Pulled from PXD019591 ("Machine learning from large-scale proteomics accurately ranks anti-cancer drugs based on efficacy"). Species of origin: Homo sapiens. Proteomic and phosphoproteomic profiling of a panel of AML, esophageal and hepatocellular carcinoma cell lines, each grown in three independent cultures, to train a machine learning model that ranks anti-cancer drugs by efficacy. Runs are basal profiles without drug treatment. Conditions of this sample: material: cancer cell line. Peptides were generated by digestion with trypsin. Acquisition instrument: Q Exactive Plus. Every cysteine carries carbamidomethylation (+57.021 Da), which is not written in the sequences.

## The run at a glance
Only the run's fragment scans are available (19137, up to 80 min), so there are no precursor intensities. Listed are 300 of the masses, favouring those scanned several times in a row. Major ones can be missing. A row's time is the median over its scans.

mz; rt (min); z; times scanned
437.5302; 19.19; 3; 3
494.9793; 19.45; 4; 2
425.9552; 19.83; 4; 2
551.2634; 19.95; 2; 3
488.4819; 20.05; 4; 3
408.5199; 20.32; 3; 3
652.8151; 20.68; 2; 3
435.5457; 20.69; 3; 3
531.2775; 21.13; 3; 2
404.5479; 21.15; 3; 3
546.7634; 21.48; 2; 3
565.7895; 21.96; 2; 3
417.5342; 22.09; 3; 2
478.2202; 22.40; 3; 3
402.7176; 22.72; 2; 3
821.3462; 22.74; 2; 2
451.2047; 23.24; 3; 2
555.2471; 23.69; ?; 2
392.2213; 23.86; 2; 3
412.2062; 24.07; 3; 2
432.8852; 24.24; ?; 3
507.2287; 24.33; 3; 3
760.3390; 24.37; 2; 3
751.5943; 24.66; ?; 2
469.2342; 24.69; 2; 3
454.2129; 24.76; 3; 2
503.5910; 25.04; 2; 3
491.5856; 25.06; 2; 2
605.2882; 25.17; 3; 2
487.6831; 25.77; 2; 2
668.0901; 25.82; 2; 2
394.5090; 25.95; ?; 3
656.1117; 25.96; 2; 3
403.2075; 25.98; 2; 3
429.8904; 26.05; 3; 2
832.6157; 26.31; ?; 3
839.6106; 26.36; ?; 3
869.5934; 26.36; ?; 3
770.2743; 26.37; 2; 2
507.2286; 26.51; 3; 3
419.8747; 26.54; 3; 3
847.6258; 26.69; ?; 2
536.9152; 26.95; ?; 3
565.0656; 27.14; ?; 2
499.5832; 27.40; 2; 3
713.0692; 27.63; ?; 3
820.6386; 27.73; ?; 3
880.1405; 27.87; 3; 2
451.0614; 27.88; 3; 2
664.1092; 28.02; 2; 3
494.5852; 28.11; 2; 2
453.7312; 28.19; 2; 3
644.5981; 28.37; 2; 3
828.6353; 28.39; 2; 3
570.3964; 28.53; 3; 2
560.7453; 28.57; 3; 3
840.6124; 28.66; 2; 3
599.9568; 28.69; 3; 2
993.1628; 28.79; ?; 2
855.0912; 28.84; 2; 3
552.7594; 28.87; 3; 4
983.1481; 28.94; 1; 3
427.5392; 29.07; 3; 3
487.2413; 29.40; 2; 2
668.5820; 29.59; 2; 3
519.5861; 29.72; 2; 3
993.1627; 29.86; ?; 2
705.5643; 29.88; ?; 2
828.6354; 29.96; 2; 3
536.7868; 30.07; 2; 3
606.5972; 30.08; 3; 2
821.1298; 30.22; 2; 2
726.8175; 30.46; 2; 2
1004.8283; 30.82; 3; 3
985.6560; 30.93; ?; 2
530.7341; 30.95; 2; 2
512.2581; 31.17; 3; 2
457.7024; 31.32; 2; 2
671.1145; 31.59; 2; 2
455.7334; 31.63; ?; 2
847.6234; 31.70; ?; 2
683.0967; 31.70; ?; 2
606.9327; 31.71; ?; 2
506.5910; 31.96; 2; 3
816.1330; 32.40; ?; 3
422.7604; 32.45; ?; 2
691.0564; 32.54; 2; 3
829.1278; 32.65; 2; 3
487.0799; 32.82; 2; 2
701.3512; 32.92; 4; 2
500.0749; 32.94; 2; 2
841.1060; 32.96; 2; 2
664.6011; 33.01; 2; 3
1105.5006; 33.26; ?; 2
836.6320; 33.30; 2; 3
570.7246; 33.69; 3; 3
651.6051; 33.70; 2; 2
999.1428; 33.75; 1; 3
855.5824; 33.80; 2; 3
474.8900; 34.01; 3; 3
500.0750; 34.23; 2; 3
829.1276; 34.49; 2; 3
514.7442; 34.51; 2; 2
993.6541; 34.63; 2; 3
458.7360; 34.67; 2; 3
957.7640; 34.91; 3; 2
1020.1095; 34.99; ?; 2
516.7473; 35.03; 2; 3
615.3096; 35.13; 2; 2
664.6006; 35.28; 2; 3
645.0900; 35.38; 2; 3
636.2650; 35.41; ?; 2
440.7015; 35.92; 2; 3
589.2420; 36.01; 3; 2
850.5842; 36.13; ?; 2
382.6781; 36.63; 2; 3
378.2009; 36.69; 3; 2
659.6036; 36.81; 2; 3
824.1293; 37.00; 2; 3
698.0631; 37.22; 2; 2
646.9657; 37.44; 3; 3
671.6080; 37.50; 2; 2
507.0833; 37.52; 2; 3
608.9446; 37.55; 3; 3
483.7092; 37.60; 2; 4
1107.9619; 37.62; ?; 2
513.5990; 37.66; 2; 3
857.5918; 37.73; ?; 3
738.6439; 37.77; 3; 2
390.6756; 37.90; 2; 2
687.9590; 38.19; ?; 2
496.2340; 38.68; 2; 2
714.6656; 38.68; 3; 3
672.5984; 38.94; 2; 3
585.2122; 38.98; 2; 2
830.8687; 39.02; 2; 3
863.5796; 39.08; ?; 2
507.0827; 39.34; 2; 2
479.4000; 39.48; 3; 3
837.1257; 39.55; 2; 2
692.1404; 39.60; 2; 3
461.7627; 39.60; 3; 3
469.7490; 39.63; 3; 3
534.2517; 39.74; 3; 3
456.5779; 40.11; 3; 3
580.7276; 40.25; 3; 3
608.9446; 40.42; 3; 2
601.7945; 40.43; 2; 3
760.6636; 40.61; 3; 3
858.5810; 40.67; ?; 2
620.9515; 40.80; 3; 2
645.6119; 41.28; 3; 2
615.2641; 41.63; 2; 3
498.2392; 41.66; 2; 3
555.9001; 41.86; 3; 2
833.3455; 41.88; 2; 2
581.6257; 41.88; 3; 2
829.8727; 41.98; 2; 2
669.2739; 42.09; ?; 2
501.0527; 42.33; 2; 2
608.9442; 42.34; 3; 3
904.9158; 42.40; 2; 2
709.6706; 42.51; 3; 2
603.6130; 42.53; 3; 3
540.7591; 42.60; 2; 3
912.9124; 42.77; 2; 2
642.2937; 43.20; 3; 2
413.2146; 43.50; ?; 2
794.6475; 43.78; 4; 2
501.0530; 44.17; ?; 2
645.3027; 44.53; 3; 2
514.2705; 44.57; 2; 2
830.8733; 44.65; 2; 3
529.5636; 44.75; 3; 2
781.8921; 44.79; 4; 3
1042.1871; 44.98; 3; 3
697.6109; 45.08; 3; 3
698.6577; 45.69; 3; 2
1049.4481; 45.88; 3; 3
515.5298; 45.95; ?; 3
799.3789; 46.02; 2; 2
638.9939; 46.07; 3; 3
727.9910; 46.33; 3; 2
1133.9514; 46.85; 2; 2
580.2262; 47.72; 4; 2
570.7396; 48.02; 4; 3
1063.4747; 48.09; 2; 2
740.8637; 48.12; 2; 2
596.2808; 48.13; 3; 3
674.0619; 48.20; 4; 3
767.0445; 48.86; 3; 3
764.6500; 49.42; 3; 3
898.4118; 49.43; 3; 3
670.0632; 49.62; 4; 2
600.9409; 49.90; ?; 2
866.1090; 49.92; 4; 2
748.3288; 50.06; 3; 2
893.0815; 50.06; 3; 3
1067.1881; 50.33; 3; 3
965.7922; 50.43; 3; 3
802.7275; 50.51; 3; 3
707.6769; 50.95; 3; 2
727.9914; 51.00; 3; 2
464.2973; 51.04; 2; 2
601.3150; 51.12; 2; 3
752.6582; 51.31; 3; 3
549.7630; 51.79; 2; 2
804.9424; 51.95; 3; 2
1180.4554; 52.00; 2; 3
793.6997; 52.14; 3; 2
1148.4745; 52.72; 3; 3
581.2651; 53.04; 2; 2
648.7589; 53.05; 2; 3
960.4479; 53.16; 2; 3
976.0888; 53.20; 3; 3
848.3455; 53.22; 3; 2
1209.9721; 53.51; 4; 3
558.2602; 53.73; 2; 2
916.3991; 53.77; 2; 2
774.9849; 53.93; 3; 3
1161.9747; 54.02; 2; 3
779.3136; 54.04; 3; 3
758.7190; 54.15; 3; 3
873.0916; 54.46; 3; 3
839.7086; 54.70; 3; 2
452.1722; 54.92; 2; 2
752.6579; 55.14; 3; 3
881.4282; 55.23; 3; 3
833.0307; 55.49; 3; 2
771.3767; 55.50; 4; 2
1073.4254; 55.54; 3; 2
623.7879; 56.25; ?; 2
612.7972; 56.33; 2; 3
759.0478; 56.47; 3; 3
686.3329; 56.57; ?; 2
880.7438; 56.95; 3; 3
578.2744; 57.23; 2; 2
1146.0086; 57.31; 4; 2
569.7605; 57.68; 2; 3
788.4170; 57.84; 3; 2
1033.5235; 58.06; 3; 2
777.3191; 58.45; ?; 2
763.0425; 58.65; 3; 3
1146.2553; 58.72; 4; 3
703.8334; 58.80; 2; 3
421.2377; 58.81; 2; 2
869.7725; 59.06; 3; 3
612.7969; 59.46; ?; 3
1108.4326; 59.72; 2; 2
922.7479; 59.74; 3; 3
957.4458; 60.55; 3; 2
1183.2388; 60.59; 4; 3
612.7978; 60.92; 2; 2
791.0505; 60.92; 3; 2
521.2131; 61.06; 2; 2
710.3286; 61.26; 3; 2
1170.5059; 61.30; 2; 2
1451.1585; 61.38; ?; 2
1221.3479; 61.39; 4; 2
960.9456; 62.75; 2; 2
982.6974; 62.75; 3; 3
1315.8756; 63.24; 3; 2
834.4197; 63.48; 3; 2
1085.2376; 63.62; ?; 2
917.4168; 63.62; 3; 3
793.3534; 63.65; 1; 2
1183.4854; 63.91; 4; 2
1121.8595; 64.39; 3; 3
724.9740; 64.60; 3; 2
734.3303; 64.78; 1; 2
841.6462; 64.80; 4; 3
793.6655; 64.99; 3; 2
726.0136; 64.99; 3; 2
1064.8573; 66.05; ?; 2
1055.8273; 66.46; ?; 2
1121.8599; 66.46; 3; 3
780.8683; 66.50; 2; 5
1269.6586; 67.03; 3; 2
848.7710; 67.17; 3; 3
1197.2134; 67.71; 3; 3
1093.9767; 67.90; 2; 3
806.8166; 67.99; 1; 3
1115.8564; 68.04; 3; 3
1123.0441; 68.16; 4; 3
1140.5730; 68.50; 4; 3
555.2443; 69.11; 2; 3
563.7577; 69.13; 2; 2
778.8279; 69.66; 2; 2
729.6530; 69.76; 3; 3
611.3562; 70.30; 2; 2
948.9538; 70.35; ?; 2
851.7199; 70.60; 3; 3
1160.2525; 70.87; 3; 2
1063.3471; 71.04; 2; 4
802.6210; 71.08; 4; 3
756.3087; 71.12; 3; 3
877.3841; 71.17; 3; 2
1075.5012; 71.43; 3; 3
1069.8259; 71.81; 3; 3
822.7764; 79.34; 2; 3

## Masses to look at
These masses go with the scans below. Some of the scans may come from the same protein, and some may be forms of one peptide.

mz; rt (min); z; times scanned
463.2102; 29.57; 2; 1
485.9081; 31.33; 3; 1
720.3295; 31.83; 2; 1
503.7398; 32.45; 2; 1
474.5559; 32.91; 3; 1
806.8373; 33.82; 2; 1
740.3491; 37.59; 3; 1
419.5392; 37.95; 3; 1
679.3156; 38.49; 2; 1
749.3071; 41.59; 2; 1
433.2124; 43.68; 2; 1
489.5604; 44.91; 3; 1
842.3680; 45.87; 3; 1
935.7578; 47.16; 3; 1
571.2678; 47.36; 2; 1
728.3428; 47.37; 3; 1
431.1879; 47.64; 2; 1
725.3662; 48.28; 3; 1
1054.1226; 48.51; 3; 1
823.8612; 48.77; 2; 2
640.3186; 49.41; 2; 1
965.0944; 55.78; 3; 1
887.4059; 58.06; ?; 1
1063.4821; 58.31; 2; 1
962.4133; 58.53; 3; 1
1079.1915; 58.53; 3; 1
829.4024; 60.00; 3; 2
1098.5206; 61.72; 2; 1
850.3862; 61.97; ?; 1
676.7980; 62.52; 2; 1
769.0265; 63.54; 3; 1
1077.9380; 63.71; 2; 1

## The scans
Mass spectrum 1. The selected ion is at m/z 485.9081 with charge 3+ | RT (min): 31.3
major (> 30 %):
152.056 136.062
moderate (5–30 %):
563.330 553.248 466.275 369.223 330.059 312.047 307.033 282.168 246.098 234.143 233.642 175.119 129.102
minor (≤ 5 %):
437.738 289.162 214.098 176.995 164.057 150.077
Labelled peaks: {"175.119": "y(1) +R", "369.223": "y(3) +PP", "466.275": "y(4) +P", "233.642": "y(4) 2+", "563.330": "y(5) +P", "282.168": "y(5) 2+"}
Best hit: RSSQGPT(ph)VPPPPR - 45%; else RSS(ph)QGPTVPPPPR - 20%; else RS(ph)SQGPTVPPPPR - 20%
The doubt is over which residue is modified.

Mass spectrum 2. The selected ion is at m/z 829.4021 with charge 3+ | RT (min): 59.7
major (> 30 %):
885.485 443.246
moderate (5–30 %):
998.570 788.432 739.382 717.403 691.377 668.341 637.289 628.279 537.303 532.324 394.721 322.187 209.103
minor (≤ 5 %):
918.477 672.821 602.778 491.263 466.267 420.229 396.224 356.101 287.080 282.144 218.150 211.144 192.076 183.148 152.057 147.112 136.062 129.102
Labelled peaks: {"147.112": "y(1) +K", "218.150": "y(2) +A", "420.229": "y(4) +AM", "491.263": "y(5) +A", "691.377": "y(7) +SL", "788.432": "y(8) +P", "394.721": "y(8) 2+", "885.485": "y(9) +P", "443.246": "y(9) 2+", "998.570": "y(10) +L", "209.103": "b(2) +AH", "322.187": "b(3) +L", "532.324": "b(5) +PL", "717.403": "b(7) +GQ", "918.477": "b(9) +SN", "129.102": "y(1)-H2O", "602.778": "b(12)-H3PO4 2+", "183.148": "internal-LP-CO", "211.144": "internal-LP", "282.144": "internal-PPS", "396.224": "internal-PLGQ", "466.267": "internal-PPSLA", "537.303": "internal-PPSLAA"}
Best hit: AHLPLGQSNS(ph)CGSVLPPSLAAMAK - 80%; else AHLPLGQSNSCGS(ph)VLPPSLAAMAK - 15%; else AHLPLGQS(ph)NSCGSVLPPSLAAMAK - 5%
The doubt is over which residue is modified.

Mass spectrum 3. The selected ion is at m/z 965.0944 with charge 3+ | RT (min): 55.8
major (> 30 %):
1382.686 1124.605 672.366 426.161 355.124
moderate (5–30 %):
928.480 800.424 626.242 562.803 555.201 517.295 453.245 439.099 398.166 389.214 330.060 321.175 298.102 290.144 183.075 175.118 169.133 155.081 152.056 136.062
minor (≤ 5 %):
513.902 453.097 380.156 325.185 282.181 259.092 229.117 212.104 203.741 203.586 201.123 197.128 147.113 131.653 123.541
Labelled peaks: {"175.118": "y(1) +R", "290.144": "y(2) +D", "389.214": "y(3) +V", "672.366": "y(6) +PSV", "800.424": "y(7) +Q", "928.480": "y(8) +Q", "1124.605": "y(10) +PV", "562.803": "y(10) 2+", "1382.686": "y(12) +EE", "453.097": "b(4)", "183.075": "b(2)-H3PO4", "298.102": "b(3)-H3PO4", "355.124": "b(4)-H3PO4", "426.161": "b(5)-H3PO4", "555.201": "b(6)-H3PO4", "626.242": "b(7)-H3PO4", "169.133": "internal-PV-CO", "197.128": "internal-PV", "201.123": "internal-VT", "229.117": "internal-VE", "259.092": "internal-EE", "325.185": "internal-PVQ", "453.245": "internal-PVQQ"}
Best hit: (ac)-S(ph)ADGAEADGSTQVTVEEPVQQPSVVDR - 99%

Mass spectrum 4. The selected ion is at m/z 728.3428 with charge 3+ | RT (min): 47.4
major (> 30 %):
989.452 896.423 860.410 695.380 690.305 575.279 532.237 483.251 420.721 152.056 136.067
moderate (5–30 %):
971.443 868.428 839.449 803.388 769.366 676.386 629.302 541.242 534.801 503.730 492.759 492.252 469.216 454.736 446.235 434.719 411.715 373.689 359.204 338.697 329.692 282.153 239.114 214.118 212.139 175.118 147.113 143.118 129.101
Labelled peaks: {"175.118": "y(1) +R", "359.204": "y(3) +PS", "446.235": "y(4) +S", "575.279": "y(5) +E", "690.305": "y(6) +D", "803.388": "y(7) +L", "860.410": "y(8) +G", "989.452": "y(9) +E", "469.216": "b(7) 2+", "541.242": "b(9) 2+ +SG", "971.443": "y(9)-H2O", "282.153": "b(5)-H3PO4 2+", "676.386": "b(6)-H3PO4", "338.697": "b(6)-H3PO4 2+", "839.449": "b(7)-H3PO4", "503.730": "b(8)-H2O 2+", "492.252": "b(9)-H3PO4 2+", "532.237": "b(9)-H2O 2+"}
Best hit: RISHS(ph)LYSGIEGLDESPSR - 60%; else RIS(ph)HSLYSGIEGLDESPSR - 35%
The doubt is over which residue is modified.

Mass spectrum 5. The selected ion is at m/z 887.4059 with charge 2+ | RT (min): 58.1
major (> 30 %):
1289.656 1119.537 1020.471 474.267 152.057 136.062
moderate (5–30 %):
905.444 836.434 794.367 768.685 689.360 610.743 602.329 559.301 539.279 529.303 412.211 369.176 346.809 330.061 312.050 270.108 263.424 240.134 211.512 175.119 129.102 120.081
Labelled peaks: {"175.119": "y(1) +R", "474.267": "y(4) +GLE", "602.329": "y(5) +Q", "689.360": "y(6) +S", "836.434": "y(7) +F", "905.444": "y(8)-H3PO4", "1020.471": "y(9)-H3PO4", "1119.537": "y(10)-H3PO4", "1289.656": "y(12)-H3PO4", "240.134": "b(3)-H2O", "369.176": "b(4)-H2O", "539.279": "b(6)-H2O", "129.102": "a(2)", "120.081": "F immonium"}
Best hit: VGTEGLVDS(ph)FSQGLER - 99%

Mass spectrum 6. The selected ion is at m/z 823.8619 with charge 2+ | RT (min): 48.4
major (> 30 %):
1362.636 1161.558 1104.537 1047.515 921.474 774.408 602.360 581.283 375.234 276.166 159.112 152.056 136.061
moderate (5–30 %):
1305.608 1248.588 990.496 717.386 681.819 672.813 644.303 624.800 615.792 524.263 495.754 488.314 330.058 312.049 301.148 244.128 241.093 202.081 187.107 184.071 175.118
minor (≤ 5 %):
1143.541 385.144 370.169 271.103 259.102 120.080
Labelled peaks: {"175.118": "y(1) +R", "276.166": "y(2) +T", "375.234": "y(3) +V", "488.314": "y(4) +L", "602.360": "y(5) +N", "717.386": "y(6) +D", "774.408": "y(7) +G", "921.474": "y(8) +F", "187.107": "b(2) +SV", "244.128": "b(3) +G", "301.148": "b(4) +G", "990.496": "y(9)-H3PO4", "495.754": "y(9)-H3PO4 2+", "1047.515": "y(10)-H3PO4", "524.263": "y(10)-H3PO4 2+", "1104.537": "y(11)-H3PO4", "1161.558": "y(12)-H3PO4", "581.283": "y(12)-H3PO4 2+", "1248.588": "y(13)-H3PO4", "624.800": "y(13)-H3PO4 2+", "1305.608": "y(14)-H3PO4", "1362.636": "y(15)-H3PO4", "681.819": "y(15)-H3PO4 2+", "370.169": "b(5)-H2O", "159.112": "a(2)", "184.071": "internal-GGS-H2O", "202.081": "internal-GGS", "259.102": "internal-GGSG", "120.080": "F immonium"}
Best hit: SVGGSGGGS(ph)FGDNLVTR - 99%

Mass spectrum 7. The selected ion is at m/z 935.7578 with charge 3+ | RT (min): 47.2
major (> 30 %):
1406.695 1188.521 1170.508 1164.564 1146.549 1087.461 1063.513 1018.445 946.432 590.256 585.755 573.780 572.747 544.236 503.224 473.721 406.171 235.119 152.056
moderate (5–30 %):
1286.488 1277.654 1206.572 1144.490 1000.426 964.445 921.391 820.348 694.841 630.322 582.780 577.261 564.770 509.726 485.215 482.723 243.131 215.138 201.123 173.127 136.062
Labelled peaks: {"406.171": "y(3) +HSY", "503.224": "y(4) +P", "590.256": "y(5) +S", "820.348": "y(7) +TE", "921.391": "y(8) +T", "1018.445": "y(9) +P", "509.726": "y(9) 2+", "1286.488": "y(11) +TS(ph)", "201.123": "b(2) +VT", "1063.513": "b(10)", "1164.564": "b(11) +T", "582.780": "b(11) 2+", "1277.654": "b(12) +L", "1406.695": "b(13) +E", "485.215": "y(4)-H2O", "1000.426": "y(9)-H2O", "1087.461": "y(10)-H3PO4", "544.236": "y(10)-H3PO4 2+", "1188.521": "y(11)-H3PO4", "1146.549": "b(11)-H2O", "573.780": "b(11)-H2O 2+", "630.322": "b(12)-H2O 2+", "694.841": "b(13)-H2O 2+", "173.127": "a(2)", "215.138": "internal-TL", "235.119": "internal-PH", "243.131": "internal-LE"}
Best hit: VTPDHVQNTATLEITS(ph)PTTESPHSY - 98%

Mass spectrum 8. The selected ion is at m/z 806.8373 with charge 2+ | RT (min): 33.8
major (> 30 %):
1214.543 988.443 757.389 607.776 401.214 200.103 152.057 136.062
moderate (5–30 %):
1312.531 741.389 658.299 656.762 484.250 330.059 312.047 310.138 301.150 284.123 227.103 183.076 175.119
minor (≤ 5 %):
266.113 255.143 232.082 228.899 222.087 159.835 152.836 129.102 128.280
Labelled peaks: {"175.119": "y(1) +R", "401.214": "y(3) +PE", "1312.531": "y(11)", "656.762": "y(11) 2+", "200.103": "b(2) +AQ", "301.150": "b(3) +T", "484.250": "y(4)-H3PO4", "741.389": "y(7)-H3PO4", "988.443": "y(9)-H3PO4", "1214.543": "y(11)-H3PO4", "607.776": "y(11)-H3PO4 2+", "658.299": "y(12)-H3PO4 2+", "183.076": "b(2)-NH3", "284.123": "b(3)-NH3", "227.103": "internal-PE"}
Best hit: AQTPESCGSLT(ph)PER - 95%

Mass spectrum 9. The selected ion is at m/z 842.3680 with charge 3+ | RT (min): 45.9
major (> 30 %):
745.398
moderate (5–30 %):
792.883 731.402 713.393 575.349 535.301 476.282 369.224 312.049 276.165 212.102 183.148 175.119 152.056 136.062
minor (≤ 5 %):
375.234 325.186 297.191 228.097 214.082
Labelled peaks: {"175.119": "y(1) +R", "276.165": "y(2) +T", "375.234": "y(3) +V", "476.282": "y(4) +T", "575.349": "y(5) +V", "731.402": "y(7)-H3PO4", "212.102": "b(3)-H3PO4", "325.186": "internal-GGPI"}
Best hit: AS(ph)ASGSGAQVGGPISSGSSAS(ph)SVTVTR - 10%; else AS(ph)ASGSGAQVGGPISSGSSASS(ph)VTVTR - 10%; else ASASGS(ph)GAQVGGPISSGSSAS(ph)SVTVTR - 5%; else ASAS(ph)GSGAQVGGPISSGSSAS(ph)SVTVTR - 5%
The doubt is over which residue is modified.

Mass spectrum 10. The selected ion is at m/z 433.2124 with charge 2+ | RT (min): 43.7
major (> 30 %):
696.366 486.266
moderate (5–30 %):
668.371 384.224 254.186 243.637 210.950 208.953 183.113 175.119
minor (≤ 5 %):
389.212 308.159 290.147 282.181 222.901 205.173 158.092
Labelled peaks: {"175.119": "y(1) +R", "290.147": "y(2) +D", "389.212": "y(3) +V", "486.266": "y(4) +P", "243.637": "y(4) 2+", "158.092": "y(1)-NH3", "668.371": "y(6)-H3PO4", "282.181": "b(3)-H3PO4", "384.224": "p-H3PO4 2+"}
Best hit: VS(ph)LPVDR - 99%

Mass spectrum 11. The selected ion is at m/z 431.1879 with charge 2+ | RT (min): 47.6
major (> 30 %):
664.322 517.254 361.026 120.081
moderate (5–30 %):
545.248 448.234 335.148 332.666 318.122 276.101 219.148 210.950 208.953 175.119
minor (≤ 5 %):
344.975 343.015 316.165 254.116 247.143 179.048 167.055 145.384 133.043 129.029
Labelled peaks: {"175.119": "y(1) +R", "448.234": "y(4) +MAA", "247.143": "b(2) +VF", "517.254": "y(5)-H3PO4", "664.322": "y(6)-H3PO4", "332.666": "y(6)-H3PO4 2+", "316.165": "b(3)-H3PO4", "219.148": "a(2)", "120.081": "F immonium"}
Best hit: VFS(ph)MAAR - 99%

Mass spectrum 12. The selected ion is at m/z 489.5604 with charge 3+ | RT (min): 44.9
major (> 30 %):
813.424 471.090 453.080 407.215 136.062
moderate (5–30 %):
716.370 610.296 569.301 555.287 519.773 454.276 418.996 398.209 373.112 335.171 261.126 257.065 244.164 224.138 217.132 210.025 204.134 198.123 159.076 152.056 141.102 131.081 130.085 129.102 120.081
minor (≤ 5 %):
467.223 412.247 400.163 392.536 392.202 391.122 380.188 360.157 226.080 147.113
Labelled peaks: {"147.113": "y(1) +K", "204.134": "y(2) +G", "454.276": "y(4) +HL", "569.301": "y(5) +D", "716.370": "y(6) +F", "813.424": "y(7) +P", "407.215": "y(7) 2+", "159.076": "b(2) +AS", "129.102": "y(1)-H2O", "130.085": "y(1)-NH3", "398.209": "y(7)-H2O 2+", "131.081": "a(2)", "360.157": "internal-PFD", "400.163": "internal-FDH", "610.296": "internal-PFDHL", "120.081": "F immonium"}
Best hit: ASQT(ph)SVPFDHLGK - 45%; else ASQTS(ph)VPFDHLGK - 40%; else AS(ph)QTSVPFDHLGK - 10%
The doubt is over which residue is modified.

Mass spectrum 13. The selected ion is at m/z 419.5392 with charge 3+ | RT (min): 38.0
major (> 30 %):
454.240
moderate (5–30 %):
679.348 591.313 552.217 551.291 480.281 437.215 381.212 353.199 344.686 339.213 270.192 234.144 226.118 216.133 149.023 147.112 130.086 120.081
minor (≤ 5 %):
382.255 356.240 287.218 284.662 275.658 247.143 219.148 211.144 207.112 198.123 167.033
Labelled peaks: {"147.112": "y(1) +K", "234.144": "y(2) +S", "381.212": "y(3) +F", "480.281": "y(4) +V", "353.199": "y(6) 2+ +PQ", "270.192": "b(2) +RI", "552.217": "b(4) +S(ph)D", "130.086": "y(1)-NH3", "216.133": "y(2)-H2O", "591.313": "y(5)-NH3", "344.686": "y(6)-NH3 2+", "339.213": "b(3)-H3PO4", "454.240": "b(4)-H3PO4", "551.291": "b(5)-H3PO4", "679.348": "b(6)-H3PO4", "198.123": "internal-PQ-CO", "219.148": "internal-VF-CO", "226.118": "internal-PQ", "247.143": "internal-VF", "120.081": "F immonium"}
Best hit: RIS(ph)DPQVFSK - 99%

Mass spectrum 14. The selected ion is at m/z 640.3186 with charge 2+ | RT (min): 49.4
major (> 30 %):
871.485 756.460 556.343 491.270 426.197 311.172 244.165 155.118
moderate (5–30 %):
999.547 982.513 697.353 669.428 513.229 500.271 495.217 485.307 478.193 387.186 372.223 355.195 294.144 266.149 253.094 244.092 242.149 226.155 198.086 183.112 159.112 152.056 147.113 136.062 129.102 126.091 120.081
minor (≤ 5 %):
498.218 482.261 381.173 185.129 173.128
Labelled peaks: {"147.113": "y(1) +K", "244.165": "y(2) +P", "372.223": "y(3) +Q", "485.307": "y(4) +L", "556.343": "y(5) +A", "669.428": "y(6) +L", "756.460": "y(7) +S", "871.485": "y(8) +D", "999.547": "y(9) +Q", "500.271": "y(9) 2+", "129.102": "y(1)-H2O", "226.155": "y(2)-H2O", "355.195": "y(3)-NH3", "982.513": "y(9)-NH3", "491.270": "y(9)-H2O 2+", "183.112": "b(2)-H3PO4", "311.172": "b(3)-H3PO4", "426.197": "b(4)-H3PO4", "513.229": "b(5)-H3PO4", "697.353": "b(7)-H3PO4", "253.094": "a(2)", "185.129": "internal-LA", "242.149": "internal-IQ", "244.092": "internal-QD", "387.186": "internal-DSLA"}
Best hit: S(ph)IQDSLALQPK - 99%

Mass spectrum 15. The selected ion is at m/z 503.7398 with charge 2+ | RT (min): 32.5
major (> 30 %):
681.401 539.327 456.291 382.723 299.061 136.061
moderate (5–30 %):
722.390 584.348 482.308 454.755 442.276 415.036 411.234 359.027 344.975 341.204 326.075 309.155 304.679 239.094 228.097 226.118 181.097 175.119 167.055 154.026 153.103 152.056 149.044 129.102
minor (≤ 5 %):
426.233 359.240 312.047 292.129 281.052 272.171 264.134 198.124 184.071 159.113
Labelled peaks: {"175.119": "y(1) +R", "359.240": "y(3) +AL", "456.291": "y(4) +P", "584.348": "y(5) +Q", "681.401": "y(6) +P", "341.204": "y(6) 2+", "326.075": "b(3) +SGT(ph)", "382.723": "y(7)-H3PO4 2+", "411.234": "y(8)-H3PO4 2+", "228.097": "b(3)-H3PO4", "198.124": "internal-PQ-CO", "226.118": "internal-PQ"}
Best hit: SGT(ph)PQPALR - 98%

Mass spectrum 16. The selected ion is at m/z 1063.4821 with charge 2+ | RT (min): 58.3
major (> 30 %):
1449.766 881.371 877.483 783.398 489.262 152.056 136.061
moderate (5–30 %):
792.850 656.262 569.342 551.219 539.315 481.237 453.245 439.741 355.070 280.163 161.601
Labelled peaks: {"489.262": "y(5)", "656.262": "y(6) +S(ph)", "881.371": "y(8) +PQ", "783.398": "y(8)-H3PO4", "1449.766": "y(14)-H3PO4", "481.237": "b(5)-H3PO4", "539.315": "internal-PSIQL"}
Best hit: SNS(ph)PLPSIQLQPQS(ph)PSASK - 40%; else S(ph)NSPLPSIQLQPQS(ph)PSASK - 15%
The doubt is over which residue is modified.

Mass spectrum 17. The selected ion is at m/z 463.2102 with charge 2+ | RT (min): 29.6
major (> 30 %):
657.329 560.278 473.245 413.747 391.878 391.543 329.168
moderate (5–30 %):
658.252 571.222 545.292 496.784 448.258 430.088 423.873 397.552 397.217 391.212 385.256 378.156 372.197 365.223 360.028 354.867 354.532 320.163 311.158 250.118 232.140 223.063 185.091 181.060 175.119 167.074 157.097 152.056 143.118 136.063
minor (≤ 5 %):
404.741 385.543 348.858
Labelled peaks: {"175.119": "y(1) +R", "232.140": "y(2) +G", "571.222": "y(5) +TAS(ph)", "658.252": "y(6) +S", "378.156": "y(7) 2+ +P", "372.197": "y(4)-H3PO4", "473.245": "y(5)-H3PO4", "560.278": "y(6)-H3PO4", "657.329": "y(7)-H3PO4", "329.168": "y(7)-H3PO4 2+", "143.118": "a(2)", "157.097": "internal-PS-CO", "185.091": "internal-PS"}
Best hit: GLPSTAS(ph)GR - 65%; else GLPST(ph)ASGR - 25%
The doubt is over which residue is modified.

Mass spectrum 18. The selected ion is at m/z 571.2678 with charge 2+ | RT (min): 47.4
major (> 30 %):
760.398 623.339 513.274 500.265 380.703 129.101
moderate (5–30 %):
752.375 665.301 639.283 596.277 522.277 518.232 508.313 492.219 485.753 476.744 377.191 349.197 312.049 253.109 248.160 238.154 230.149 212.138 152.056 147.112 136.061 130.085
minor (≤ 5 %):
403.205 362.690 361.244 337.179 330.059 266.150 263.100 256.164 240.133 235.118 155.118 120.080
Labelled peaks: {"147.112": "y(1) +K", "248.160": "y(2) +T", "361.244": "y(3) +L", "508.313": "y(4) +F", "623.339": "y(5) +D", "760.398": "y(6) +H", "380.703": "y(6) 2+", "129.101": "y(1)-H2O", "130.085": "y(1)-NH3", "230.149": "y(2)-H2O", "522.277": "p-H3PO4 2+", "120.080": "F immonium"}
Best hit: T(ph)SIHDFLTK - 60%; else TS(ph)IHDFLTK - 35%
The doubt is over which residue is modified.

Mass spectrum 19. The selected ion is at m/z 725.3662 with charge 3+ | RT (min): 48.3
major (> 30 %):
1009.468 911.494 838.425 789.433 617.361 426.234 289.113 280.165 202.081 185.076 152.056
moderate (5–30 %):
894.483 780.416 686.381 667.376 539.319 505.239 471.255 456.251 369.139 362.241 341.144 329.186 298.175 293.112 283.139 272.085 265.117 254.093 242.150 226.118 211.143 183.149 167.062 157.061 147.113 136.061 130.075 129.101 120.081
Labelled peaks: {"147.113": "y(1) +K", "362.241": "y(3) +SK", "617.361": "y(6) +PSA", "1009.468": "y(9) +PQS(ph)", "505.239": "y(9) 2+", "838.425": "y(15) 2+", "202.081": "b(2) +SN", "289.113": "b(3) +S", "129.101": "y(1)-H2O", "686.381": "y(7)-H3PO4", "911.494": "y(9)-H3PO4", "456.251": "y(9)-H3PO4 2+", "789.433": "y(15)-H3PO4 2+", "272.085": "b(3)-NH3", "369.139": "b(4)-NH3", "183.149": "internal-PL-CO", "211.143": "internal-PL", "226.118": "internal-QP", "242.150": "internal-IQ", "280.165": "internal-SPL-H2O", "298.175": "internal-SPL", "426.234": "internal-PSIQ", "471.255": "internal-PSASK", "539.319": "internal-PSIQL", "667.376": "internal-PSIQLQ"}
Best hit: SNSPLPSIQLQPQS(ph)PSASKK - 90%

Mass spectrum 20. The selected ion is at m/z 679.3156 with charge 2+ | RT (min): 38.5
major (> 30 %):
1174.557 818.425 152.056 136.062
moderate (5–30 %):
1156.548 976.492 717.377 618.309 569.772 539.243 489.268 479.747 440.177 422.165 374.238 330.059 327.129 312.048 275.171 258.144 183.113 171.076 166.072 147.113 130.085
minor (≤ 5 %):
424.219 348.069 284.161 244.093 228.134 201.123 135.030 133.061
Labelled peaks: {"147.113": "y(1) +K", "275.171": "y(2) +Q", "374.238": "y(3) +V", "489.268": "y(4) +D", "618.309": "y(5) +E", "717.377": "y(6) +V", "818.425": "y(7) +T", "976.492": "y(9) +GT", "130.085": "y(1)-NH3", "258.144": "y(2)-NH3", "479.747": "y(9)-H2O 2+", "183.113": "b(2)-H3PO4", "284.161": "b(3)-H3PO4"}
Best hit: LS(ph)TGTTVEDVQK - 50%; else LST(ph)GTTVEDVQK - 45%
The doubt is over which residue is modified.

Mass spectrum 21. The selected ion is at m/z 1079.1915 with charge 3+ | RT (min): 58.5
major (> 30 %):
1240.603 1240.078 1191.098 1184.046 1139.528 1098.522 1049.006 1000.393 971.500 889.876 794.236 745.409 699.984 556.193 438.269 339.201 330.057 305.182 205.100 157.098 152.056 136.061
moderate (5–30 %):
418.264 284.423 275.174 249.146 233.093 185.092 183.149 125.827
Labelled peaks: {"305.182": "y(3) +SAK", "418.264": "y(4) +I", "745.409": "y(7) +PTE", "971.500": "y(9) +PE", "1240.078": "y(24) 2+", "233.093": "b(2) +TM", "1139.528": "y(22)-NH3 2+", "1191.098": "y(24)-H3PO4 2+", "205.100": "a(2)", "339.201": "internal-PIQ", "438.269": "internal-PIQV"}
Best hit: TMSPIQVLAVTGSASSPEQGRS(ph)PEPTEISAK - 25%; else TMSPIQVLAVTGSASS(ph)PEQGRSPEPTEISAK - 20%; else TMSPIQVLAVTGSAS(ph)SPEQGRSPEPTEISAK - 5%
The doubt is over which residue is modified.

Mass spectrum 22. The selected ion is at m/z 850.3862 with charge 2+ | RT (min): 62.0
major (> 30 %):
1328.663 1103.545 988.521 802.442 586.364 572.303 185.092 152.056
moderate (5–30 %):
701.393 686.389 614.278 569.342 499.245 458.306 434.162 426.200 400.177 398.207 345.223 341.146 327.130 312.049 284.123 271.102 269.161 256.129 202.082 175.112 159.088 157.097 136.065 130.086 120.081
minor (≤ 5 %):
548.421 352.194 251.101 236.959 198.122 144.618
Labelled peaks: {"345.223": "y(3) +GLR", "458.306": "y(4) +L", "586.364": "y(5) +Q", "701.393": "y(6) +D", "802.442": "y(7) +T", "988.521": "y(8) +W", "1103.545": "y(9) +D", "569.342": "y(5)-NH3", "1328.663": "y(12)-H3PO4", "185.092": "b(2)-H2O", "256.129": "b(3)-H2O", "400.177": "b(5)-H3PO4", "499.245": "b(6)-H3PO4", "614.278": "b(7)-H3PO4"}
Best hit: TTAGS(ph)VDWTDQLGLR - 90%; else T(ph)TAGSVDWTDQLGLR - 5%
The doubt is over which residue is modified.

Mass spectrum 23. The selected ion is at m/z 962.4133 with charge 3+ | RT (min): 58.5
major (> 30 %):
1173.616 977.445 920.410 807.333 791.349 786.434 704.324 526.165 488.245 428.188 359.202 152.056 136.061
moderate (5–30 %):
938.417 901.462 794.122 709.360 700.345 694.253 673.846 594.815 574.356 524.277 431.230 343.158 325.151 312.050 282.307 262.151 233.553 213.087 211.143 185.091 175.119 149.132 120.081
Labelled peaks: {"175.119": "y(1) +R", "262.151": "y(2) +S", "359.202": "y(3) +P", "488.245": "y(4) +E", "704.324": "y(6) +SE", "791.349": "y(7) +S", "938.417": "y(8) +F", "526.165": "b(4)", "694.253": "b(6) +PA", "807.333": "b(7) +L", "920.410": "b(8) +I", "977.445": "b(9) +G", "428.188": "b(4)-H3PO4", "709.360": "b(7)-H3PO4", "185.091": "internal-PS", "213.087": "internal-DP", "120.081": "F immonium"}
Best hit: RS(ph)SDPALIGLSTSVS(ph)DSNFSSEEPSR - 15%; else RSS(ph)DPALIGLSTSVS(ph)DSNFSSEEPSR - 15%; else RS(ph)SDPALIGLSTSVSDS(ph)NFSSEEPSR - 10%; else RS(ph)SDPALIGLSTS(ph)VSDSNFSSEEPSR - 10%
The doubt is over which residue is modified.

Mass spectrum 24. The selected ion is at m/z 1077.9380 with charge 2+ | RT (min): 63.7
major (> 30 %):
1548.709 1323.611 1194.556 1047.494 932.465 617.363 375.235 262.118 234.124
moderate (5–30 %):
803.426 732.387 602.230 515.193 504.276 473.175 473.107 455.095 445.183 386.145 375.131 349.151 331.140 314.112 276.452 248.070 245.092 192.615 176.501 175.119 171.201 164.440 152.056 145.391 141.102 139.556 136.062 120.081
Labelled peaks: {"175.119": "y(1) +R", "375.235": "y(3) +SL", "504.276": "y(4) +E", "617.363": "y(5) +L", "732.387": "y(6) +D", "803.426": "y(7) +A", "932.465": "y(8) +E", "1047.494": "y(9) +D", "1194.556": "y(10) +F", "1323.611": "y(11) +E", "262.118": "b(2) +NF", "349.151": "b(3) +S", "1548.709": "y(14)-H3PO4", "245.092": "b(2)-NH3", "331.140": "b(3)-H2O", "234.124": "a(2)", "248.070": "internal-SC", "120.081": "F immonium"}
Best hit: NFSCGS(ph)VEFDEADLESLR - 98%

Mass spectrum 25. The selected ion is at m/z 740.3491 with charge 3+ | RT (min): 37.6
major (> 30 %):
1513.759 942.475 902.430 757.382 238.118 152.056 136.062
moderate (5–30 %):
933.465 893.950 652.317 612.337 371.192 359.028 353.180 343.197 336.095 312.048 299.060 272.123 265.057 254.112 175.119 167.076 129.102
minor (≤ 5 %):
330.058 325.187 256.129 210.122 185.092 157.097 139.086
Labelled peaks: {"175.119": "y(1) +R", "902.430": "y(8)", "652.317": "y(12) 2+", "1513.759": "y(14) +PL", "757.382": "y(14) 2+", "893.950": "y(17) 2+ +SSV", "942.475": "y(18) 2+ +P", "265.057": "b(2) +S(ph)P", "336.095": "b(3) +A", "933.465": "y(18)-H2O 2+", "238.118": "b(3)-H3PO4", "157.097": "internal-PS-CO", "185.092": "internal-PS", "254.112": "internal-PSS-H2O", "256.129": "internal-APS", "272.123": "internal-PSS", "353.180": "internal-PAPS", "371.192": "internal-PSSV", "612.337": "internal-PLGSEK"}
Best hit: S(ph)PAPSSVPLGSEKPSNVSQDR - 90%

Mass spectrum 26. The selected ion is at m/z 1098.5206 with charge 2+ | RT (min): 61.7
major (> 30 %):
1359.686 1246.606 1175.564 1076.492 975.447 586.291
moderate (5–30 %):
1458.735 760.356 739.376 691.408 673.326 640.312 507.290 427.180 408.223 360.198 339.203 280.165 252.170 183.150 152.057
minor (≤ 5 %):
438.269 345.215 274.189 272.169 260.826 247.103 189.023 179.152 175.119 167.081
Labelled peaks: {"175.119": "y(1) +R", "360.198": "y(3) +QG", "586.291": "y(5) +PE", "673.326": "y(6) +S", "760.356": "y(7) +S", "975.447": "y(10) +GSA", "1076.492": "y(11) +T", "1175.564": "y(12) +V", "1246.606": "y(13) +A", "1359.686": "y(14) +L", "640.312": "b(6)-H3PO4", "739.376": "b(7)-H3PO4", "339.203": "internal-PIQ", "438.269": "internal-PIQV"}
Best hit: TMS(ph)PIQVLAVTGSASSPEQGR - 80%; else T(ph)MSPIQVLAVTGSASSPEQGR - 15%
The doubt is over which residue is modified.

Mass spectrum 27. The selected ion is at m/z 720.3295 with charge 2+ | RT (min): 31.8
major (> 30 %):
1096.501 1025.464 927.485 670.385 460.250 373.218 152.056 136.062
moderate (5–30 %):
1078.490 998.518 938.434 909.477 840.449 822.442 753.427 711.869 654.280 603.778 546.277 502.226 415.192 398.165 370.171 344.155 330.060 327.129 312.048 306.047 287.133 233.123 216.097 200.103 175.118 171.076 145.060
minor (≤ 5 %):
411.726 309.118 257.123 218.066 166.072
Labelled peaks: {"175.118": "y(1) +R", "373.218": "y(3) +PT", "460.250": "y(4) +S", "670.385": "y(6) +PL", "938.434": "y(8) +ST(ph)", "1025.464": "y(9) +S", "1096.501": "y(10) +A", "145.060": "b(2) +SG", "216.097": "b(3) +A", "344.155": "b(4) +Q", "415.192": "b(5) +A", "502.226": "b(6) +S", "753.427": "y(7)-H3PO4", "840.449": "y(8)-H3PO4", "927.485": "y(9)-H3PO4", "998.518": "y(10)-H3PO4", "1078.490": "y(10)-H2O", "603.778": "y(11)-H2O 2+", "327.129": "b(4)-NH3", "398.165": "b(5)-NH3", "200.103": "internal-AQ", "257.123": "internal-GAQ", "287.133": "internal-QAS"}
Best hit: SGAQASST(ph)PLSPTR - 95%

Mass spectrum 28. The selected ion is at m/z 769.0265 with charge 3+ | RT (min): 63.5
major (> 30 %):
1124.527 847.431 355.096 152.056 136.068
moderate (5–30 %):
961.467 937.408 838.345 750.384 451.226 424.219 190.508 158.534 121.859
Labelled peaks: {"451.226": "y(3) +FER", "750.384": "y(6) +GLE", "847.431": "y(7) +P", "424.219": "y(7) 2+", "961.467": "y(8) +N", "1124.527": "y(9) +Y", "838.345": "b(7)", "937.408": "b(8) +V"}
Best hit: SRENLS(ph)AVMLYNPGLEFER - 45%; else S(ph)RENLSAVMLYNPGLEFER - 45%
The doubt is over which residue is modified.

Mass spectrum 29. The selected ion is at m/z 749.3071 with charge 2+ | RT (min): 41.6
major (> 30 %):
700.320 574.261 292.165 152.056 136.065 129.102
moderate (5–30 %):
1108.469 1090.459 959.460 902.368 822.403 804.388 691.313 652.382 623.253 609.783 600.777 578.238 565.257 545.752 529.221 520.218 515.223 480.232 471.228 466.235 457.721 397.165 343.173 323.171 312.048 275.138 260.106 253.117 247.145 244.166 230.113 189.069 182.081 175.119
Labelled peaks: {"182.081": "y(1) +Y", "253.117": "y(2) +A", "578.238": "y(5) +HMG", "292.165": "b(2) +KY", "466.235": "b(4) +SS", "529.221": "b(9) 2+", "623.253": "b(11) 2+ +MG", "1108.469": "y(11)-H3PO4", "275.138": "b(2)-NH3", "822.403": "b(8)-H3PO4", "902.368": "b(8)-H2O", "959.460": "b(9)-H3PO4", "480.232": "b(9)-H3PO4 2+", "520.218": "b(9)-H2O 2+", "545.752": "b(10)-H3PO4 2+", "574.261": "b(11)-H3PO4 2+", "609.783": "b(12)-H3PO4 2+", "700.320": "p-H3PO4 2+", "189.069": "internal-MG", "260.106": "internal-MGA", "397.165": "internal-HMGA"}
Best hit: KYSSS(ph)SLSHMGAY - 35%; else KYSSSS(ph)LSHMGAY - 30%; else KYS(ph)SSSLSHMGAY - 10%; else KYSS(ph)SSLSHMGAY - 10%
The doubt is over which residue is modified.

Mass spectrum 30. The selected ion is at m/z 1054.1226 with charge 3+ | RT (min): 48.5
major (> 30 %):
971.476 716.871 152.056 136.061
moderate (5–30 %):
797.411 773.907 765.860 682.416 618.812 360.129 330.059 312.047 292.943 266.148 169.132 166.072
Labelled peaks: {"797.411": "y(7)", "971.476": "y(9) +SS", "765.860": "y(14) 2+", "618.812": "y(12)-H3PO4 2+", "716.871": "y(14)-H3PO4 2+"}
Best hit: SLGYHGSSYS(ph)PEGVEPVS(ph)PVSSPSLTHDK - 20%; else S(ph)LGYHGSSYSPEGVEPVS(ph)PVSSPSLTHDK - 5%; else SLGYHGS(ph)SYSPEGVEPVS(ph)PVSSPSLTHDK - 5%; else SLGYHGSS(ph)YSPEGVEPVS(ph)PVSSPSLTHDK - 5%
The doubt is over which residue is modified.

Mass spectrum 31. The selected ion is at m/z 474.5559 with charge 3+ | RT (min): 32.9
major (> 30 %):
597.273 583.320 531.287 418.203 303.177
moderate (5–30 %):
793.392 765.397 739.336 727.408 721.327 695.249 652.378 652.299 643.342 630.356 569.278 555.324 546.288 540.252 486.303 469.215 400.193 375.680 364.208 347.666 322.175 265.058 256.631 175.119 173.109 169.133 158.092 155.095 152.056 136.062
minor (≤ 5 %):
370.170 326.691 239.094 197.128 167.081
Labelled peaks: {"175.119": "y(1) +R", "303.177": "y(3) +GA", "418.203": "y(4) +D", "531.287": "y(5) +L", "630.356": "y(6) +V", "727.408": "y(7) +P", "364.208": "y(7) 2+", "400.193": "b(3) +RQD", "695.249": "b(6) +S(ph)AG", "158.092": "y(1)-NH3", "469.215": "b(4)-H3PO4", "540.252": "b(5)-H3PO4", "597.273": "b(6)-H3PO4", "347.666": "b(7)-H3PO4 2+", "793.392": "b(8)-H3PO4", "169.133": "internal-PV-CO", "197.128": "internal-PV"}
Best hit: RQDS(ph)AGPVLDGAR - 99%

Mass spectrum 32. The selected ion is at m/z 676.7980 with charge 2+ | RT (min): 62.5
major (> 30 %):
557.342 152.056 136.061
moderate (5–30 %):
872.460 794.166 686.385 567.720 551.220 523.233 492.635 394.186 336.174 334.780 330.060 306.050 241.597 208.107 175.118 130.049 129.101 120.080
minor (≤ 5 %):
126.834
Labelled peaks: {"175.118": "y(1) +R", "557.342": "y(5)", "686.385": "y(6) +E", "872.460": "y(7) +W", "130.049": "b(1) +(ac)-S"}
Best hit: (ac)-SSS(ph)PWEPATLR - 65%; else (ac)-SS(ph)SPWEPATLR - 25%; else (ac)-S(ph)SSPWEPATLR - 5%
The doubt is over which residue is modified.

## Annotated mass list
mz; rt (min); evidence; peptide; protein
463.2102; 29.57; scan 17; GLPSTAS(ph)GR (site uncertain); CSNK1D
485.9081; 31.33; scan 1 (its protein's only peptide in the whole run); RSSQGPT(ph)VPPPPR (site uncertain); TMEM163 (rests on one peptide)
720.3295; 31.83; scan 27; SGAQASST(ph)PLSPTR; LMNA
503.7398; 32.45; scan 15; SGT(ph)PQPALR; PHLDB2
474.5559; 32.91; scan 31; RQDS(ph)AGPVLDGAR; CGNL1
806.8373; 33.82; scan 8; AQTPESCGSLT(ph)PER; FILIP1L
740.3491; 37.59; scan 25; S(ph)PAPSSVPLGSEKPSNVSQDR; ANKRD17
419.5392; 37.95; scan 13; RIS(ph)DPQVFSK; FILIP1L
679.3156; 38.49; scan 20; LS(ph)TGTTVEDVQK (site uncertain); PHLDB2
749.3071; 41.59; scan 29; KYSSS(ph)SLSHMGAY (site uncertain); PHLDB2
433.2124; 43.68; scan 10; VS(ph)LPVDR; ARHGAP29
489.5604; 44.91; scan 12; ASQT(ph)SVPFDHLGK (site uncertain); CSNK1E
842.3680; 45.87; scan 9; AS(ph)ASGSGAQVGGPISSGSSAS(ph)SVTVTR (only a guess); LMNA, if the peptide is right
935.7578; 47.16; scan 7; VTPDHVQNTATLEITS(ph)PTTESPHSY; FILIP1L
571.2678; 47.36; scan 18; T(ph)SIHDFLTK (site uncertain); CCDC88A
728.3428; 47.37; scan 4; RISHS(ph)LYSGIEGLDESPSR (site uncertain); PARD3
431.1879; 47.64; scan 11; VFS(ph)MAAR; ZZEF1
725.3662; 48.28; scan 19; SNSPLPSIQLQPQS(ph)PSASKK; PCDH1 (or a close relative)
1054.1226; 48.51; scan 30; SLGYHGSSYS(ph)PEGVEPVS(ph)PVSSPSLTHDK (only a guess); NCOR2, if the peptide is right
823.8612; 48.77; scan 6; SVGGSGGGS(ph)FGDNLVTR; LMNA
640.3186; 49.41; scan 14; S(ph)IQDSLALQPK; PHLDB2
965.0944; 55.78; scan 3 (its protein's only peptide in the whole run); (ac)-S(ph)ADGAEADGSTQVTVEEPVQQPSVVDR; PLIN3 (rests on one peptide)
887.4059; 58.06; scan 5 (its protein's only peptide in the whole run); VGTEGLVDS(ph)FSQGLER; PPP6R2 (or a close relative) (rests on one peptide)
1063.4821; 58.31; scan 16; SNS(ph)PLPSIQLQPQS(ph)PSASK (only a guess); PCDH1 (or a close relative), if the peptide is right
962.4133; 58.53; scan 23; RS(ph)SDPALIGLSTSVS(ph)DSNFSSEEPSR (only a guess); PARD3, if the peptide is right
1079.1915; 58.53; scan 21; TMSPIQVLAVTGSASSPEQGRS(ph)PEPTEISAK (only a guess); FILIP1L, if the peptide is right
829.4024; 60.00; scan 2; AHLPLGQSNS(ph)CGSVLPPSLAAMAK (site uncertain); PHLDB2
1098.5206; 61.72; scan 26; TMS(ph)PIQVLAVTGSASSPEQGR (site uncertain); FILIP1L
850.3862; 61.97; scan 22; TTAGS(ph)VDWTDQLGLR (site uncertain); TNKS1BP1
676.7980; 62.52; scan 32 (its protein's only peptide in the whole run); (ac)-SSS(ph)PWEPATLR (site uncertain); SCP2 (rests on one peptide)
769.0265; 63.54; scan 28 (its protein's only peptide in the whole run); SRENLS(ph)AVMLYNPGLEFER (site uncertain); KIF16B (rests on one peptide)
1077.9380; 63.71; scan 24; NFSCGS(ph)VEFDEADLESLR; PHLDB2

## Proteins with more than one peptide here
- Scans 2, 14, 15, 20, 24 and 29: 6 peptides of Pleckstrin homology-like domain family B member 2 (PHLDB2, Q86SQ0). These scans cover residues 212-222, 240-252, 382-399, 402-410, 467-478 and 925-948 of its 1253 residues.
- Scans 6 and 27: 2 peptides of Prelamin-A/C (LMNA, P02545). These scans cover residues 12-25 and 628-644 of its 664 residues. Scan 9 may belong here too.
- Scans 7, 8, 13 and 26: 4 peptides of Filamin A-interacting protein 1-like (FILIP1L, Q4L180). These scans cover residues 789-798, 906-930 and 984-1018 of its 1135 residues. Scan 21 may belong here too.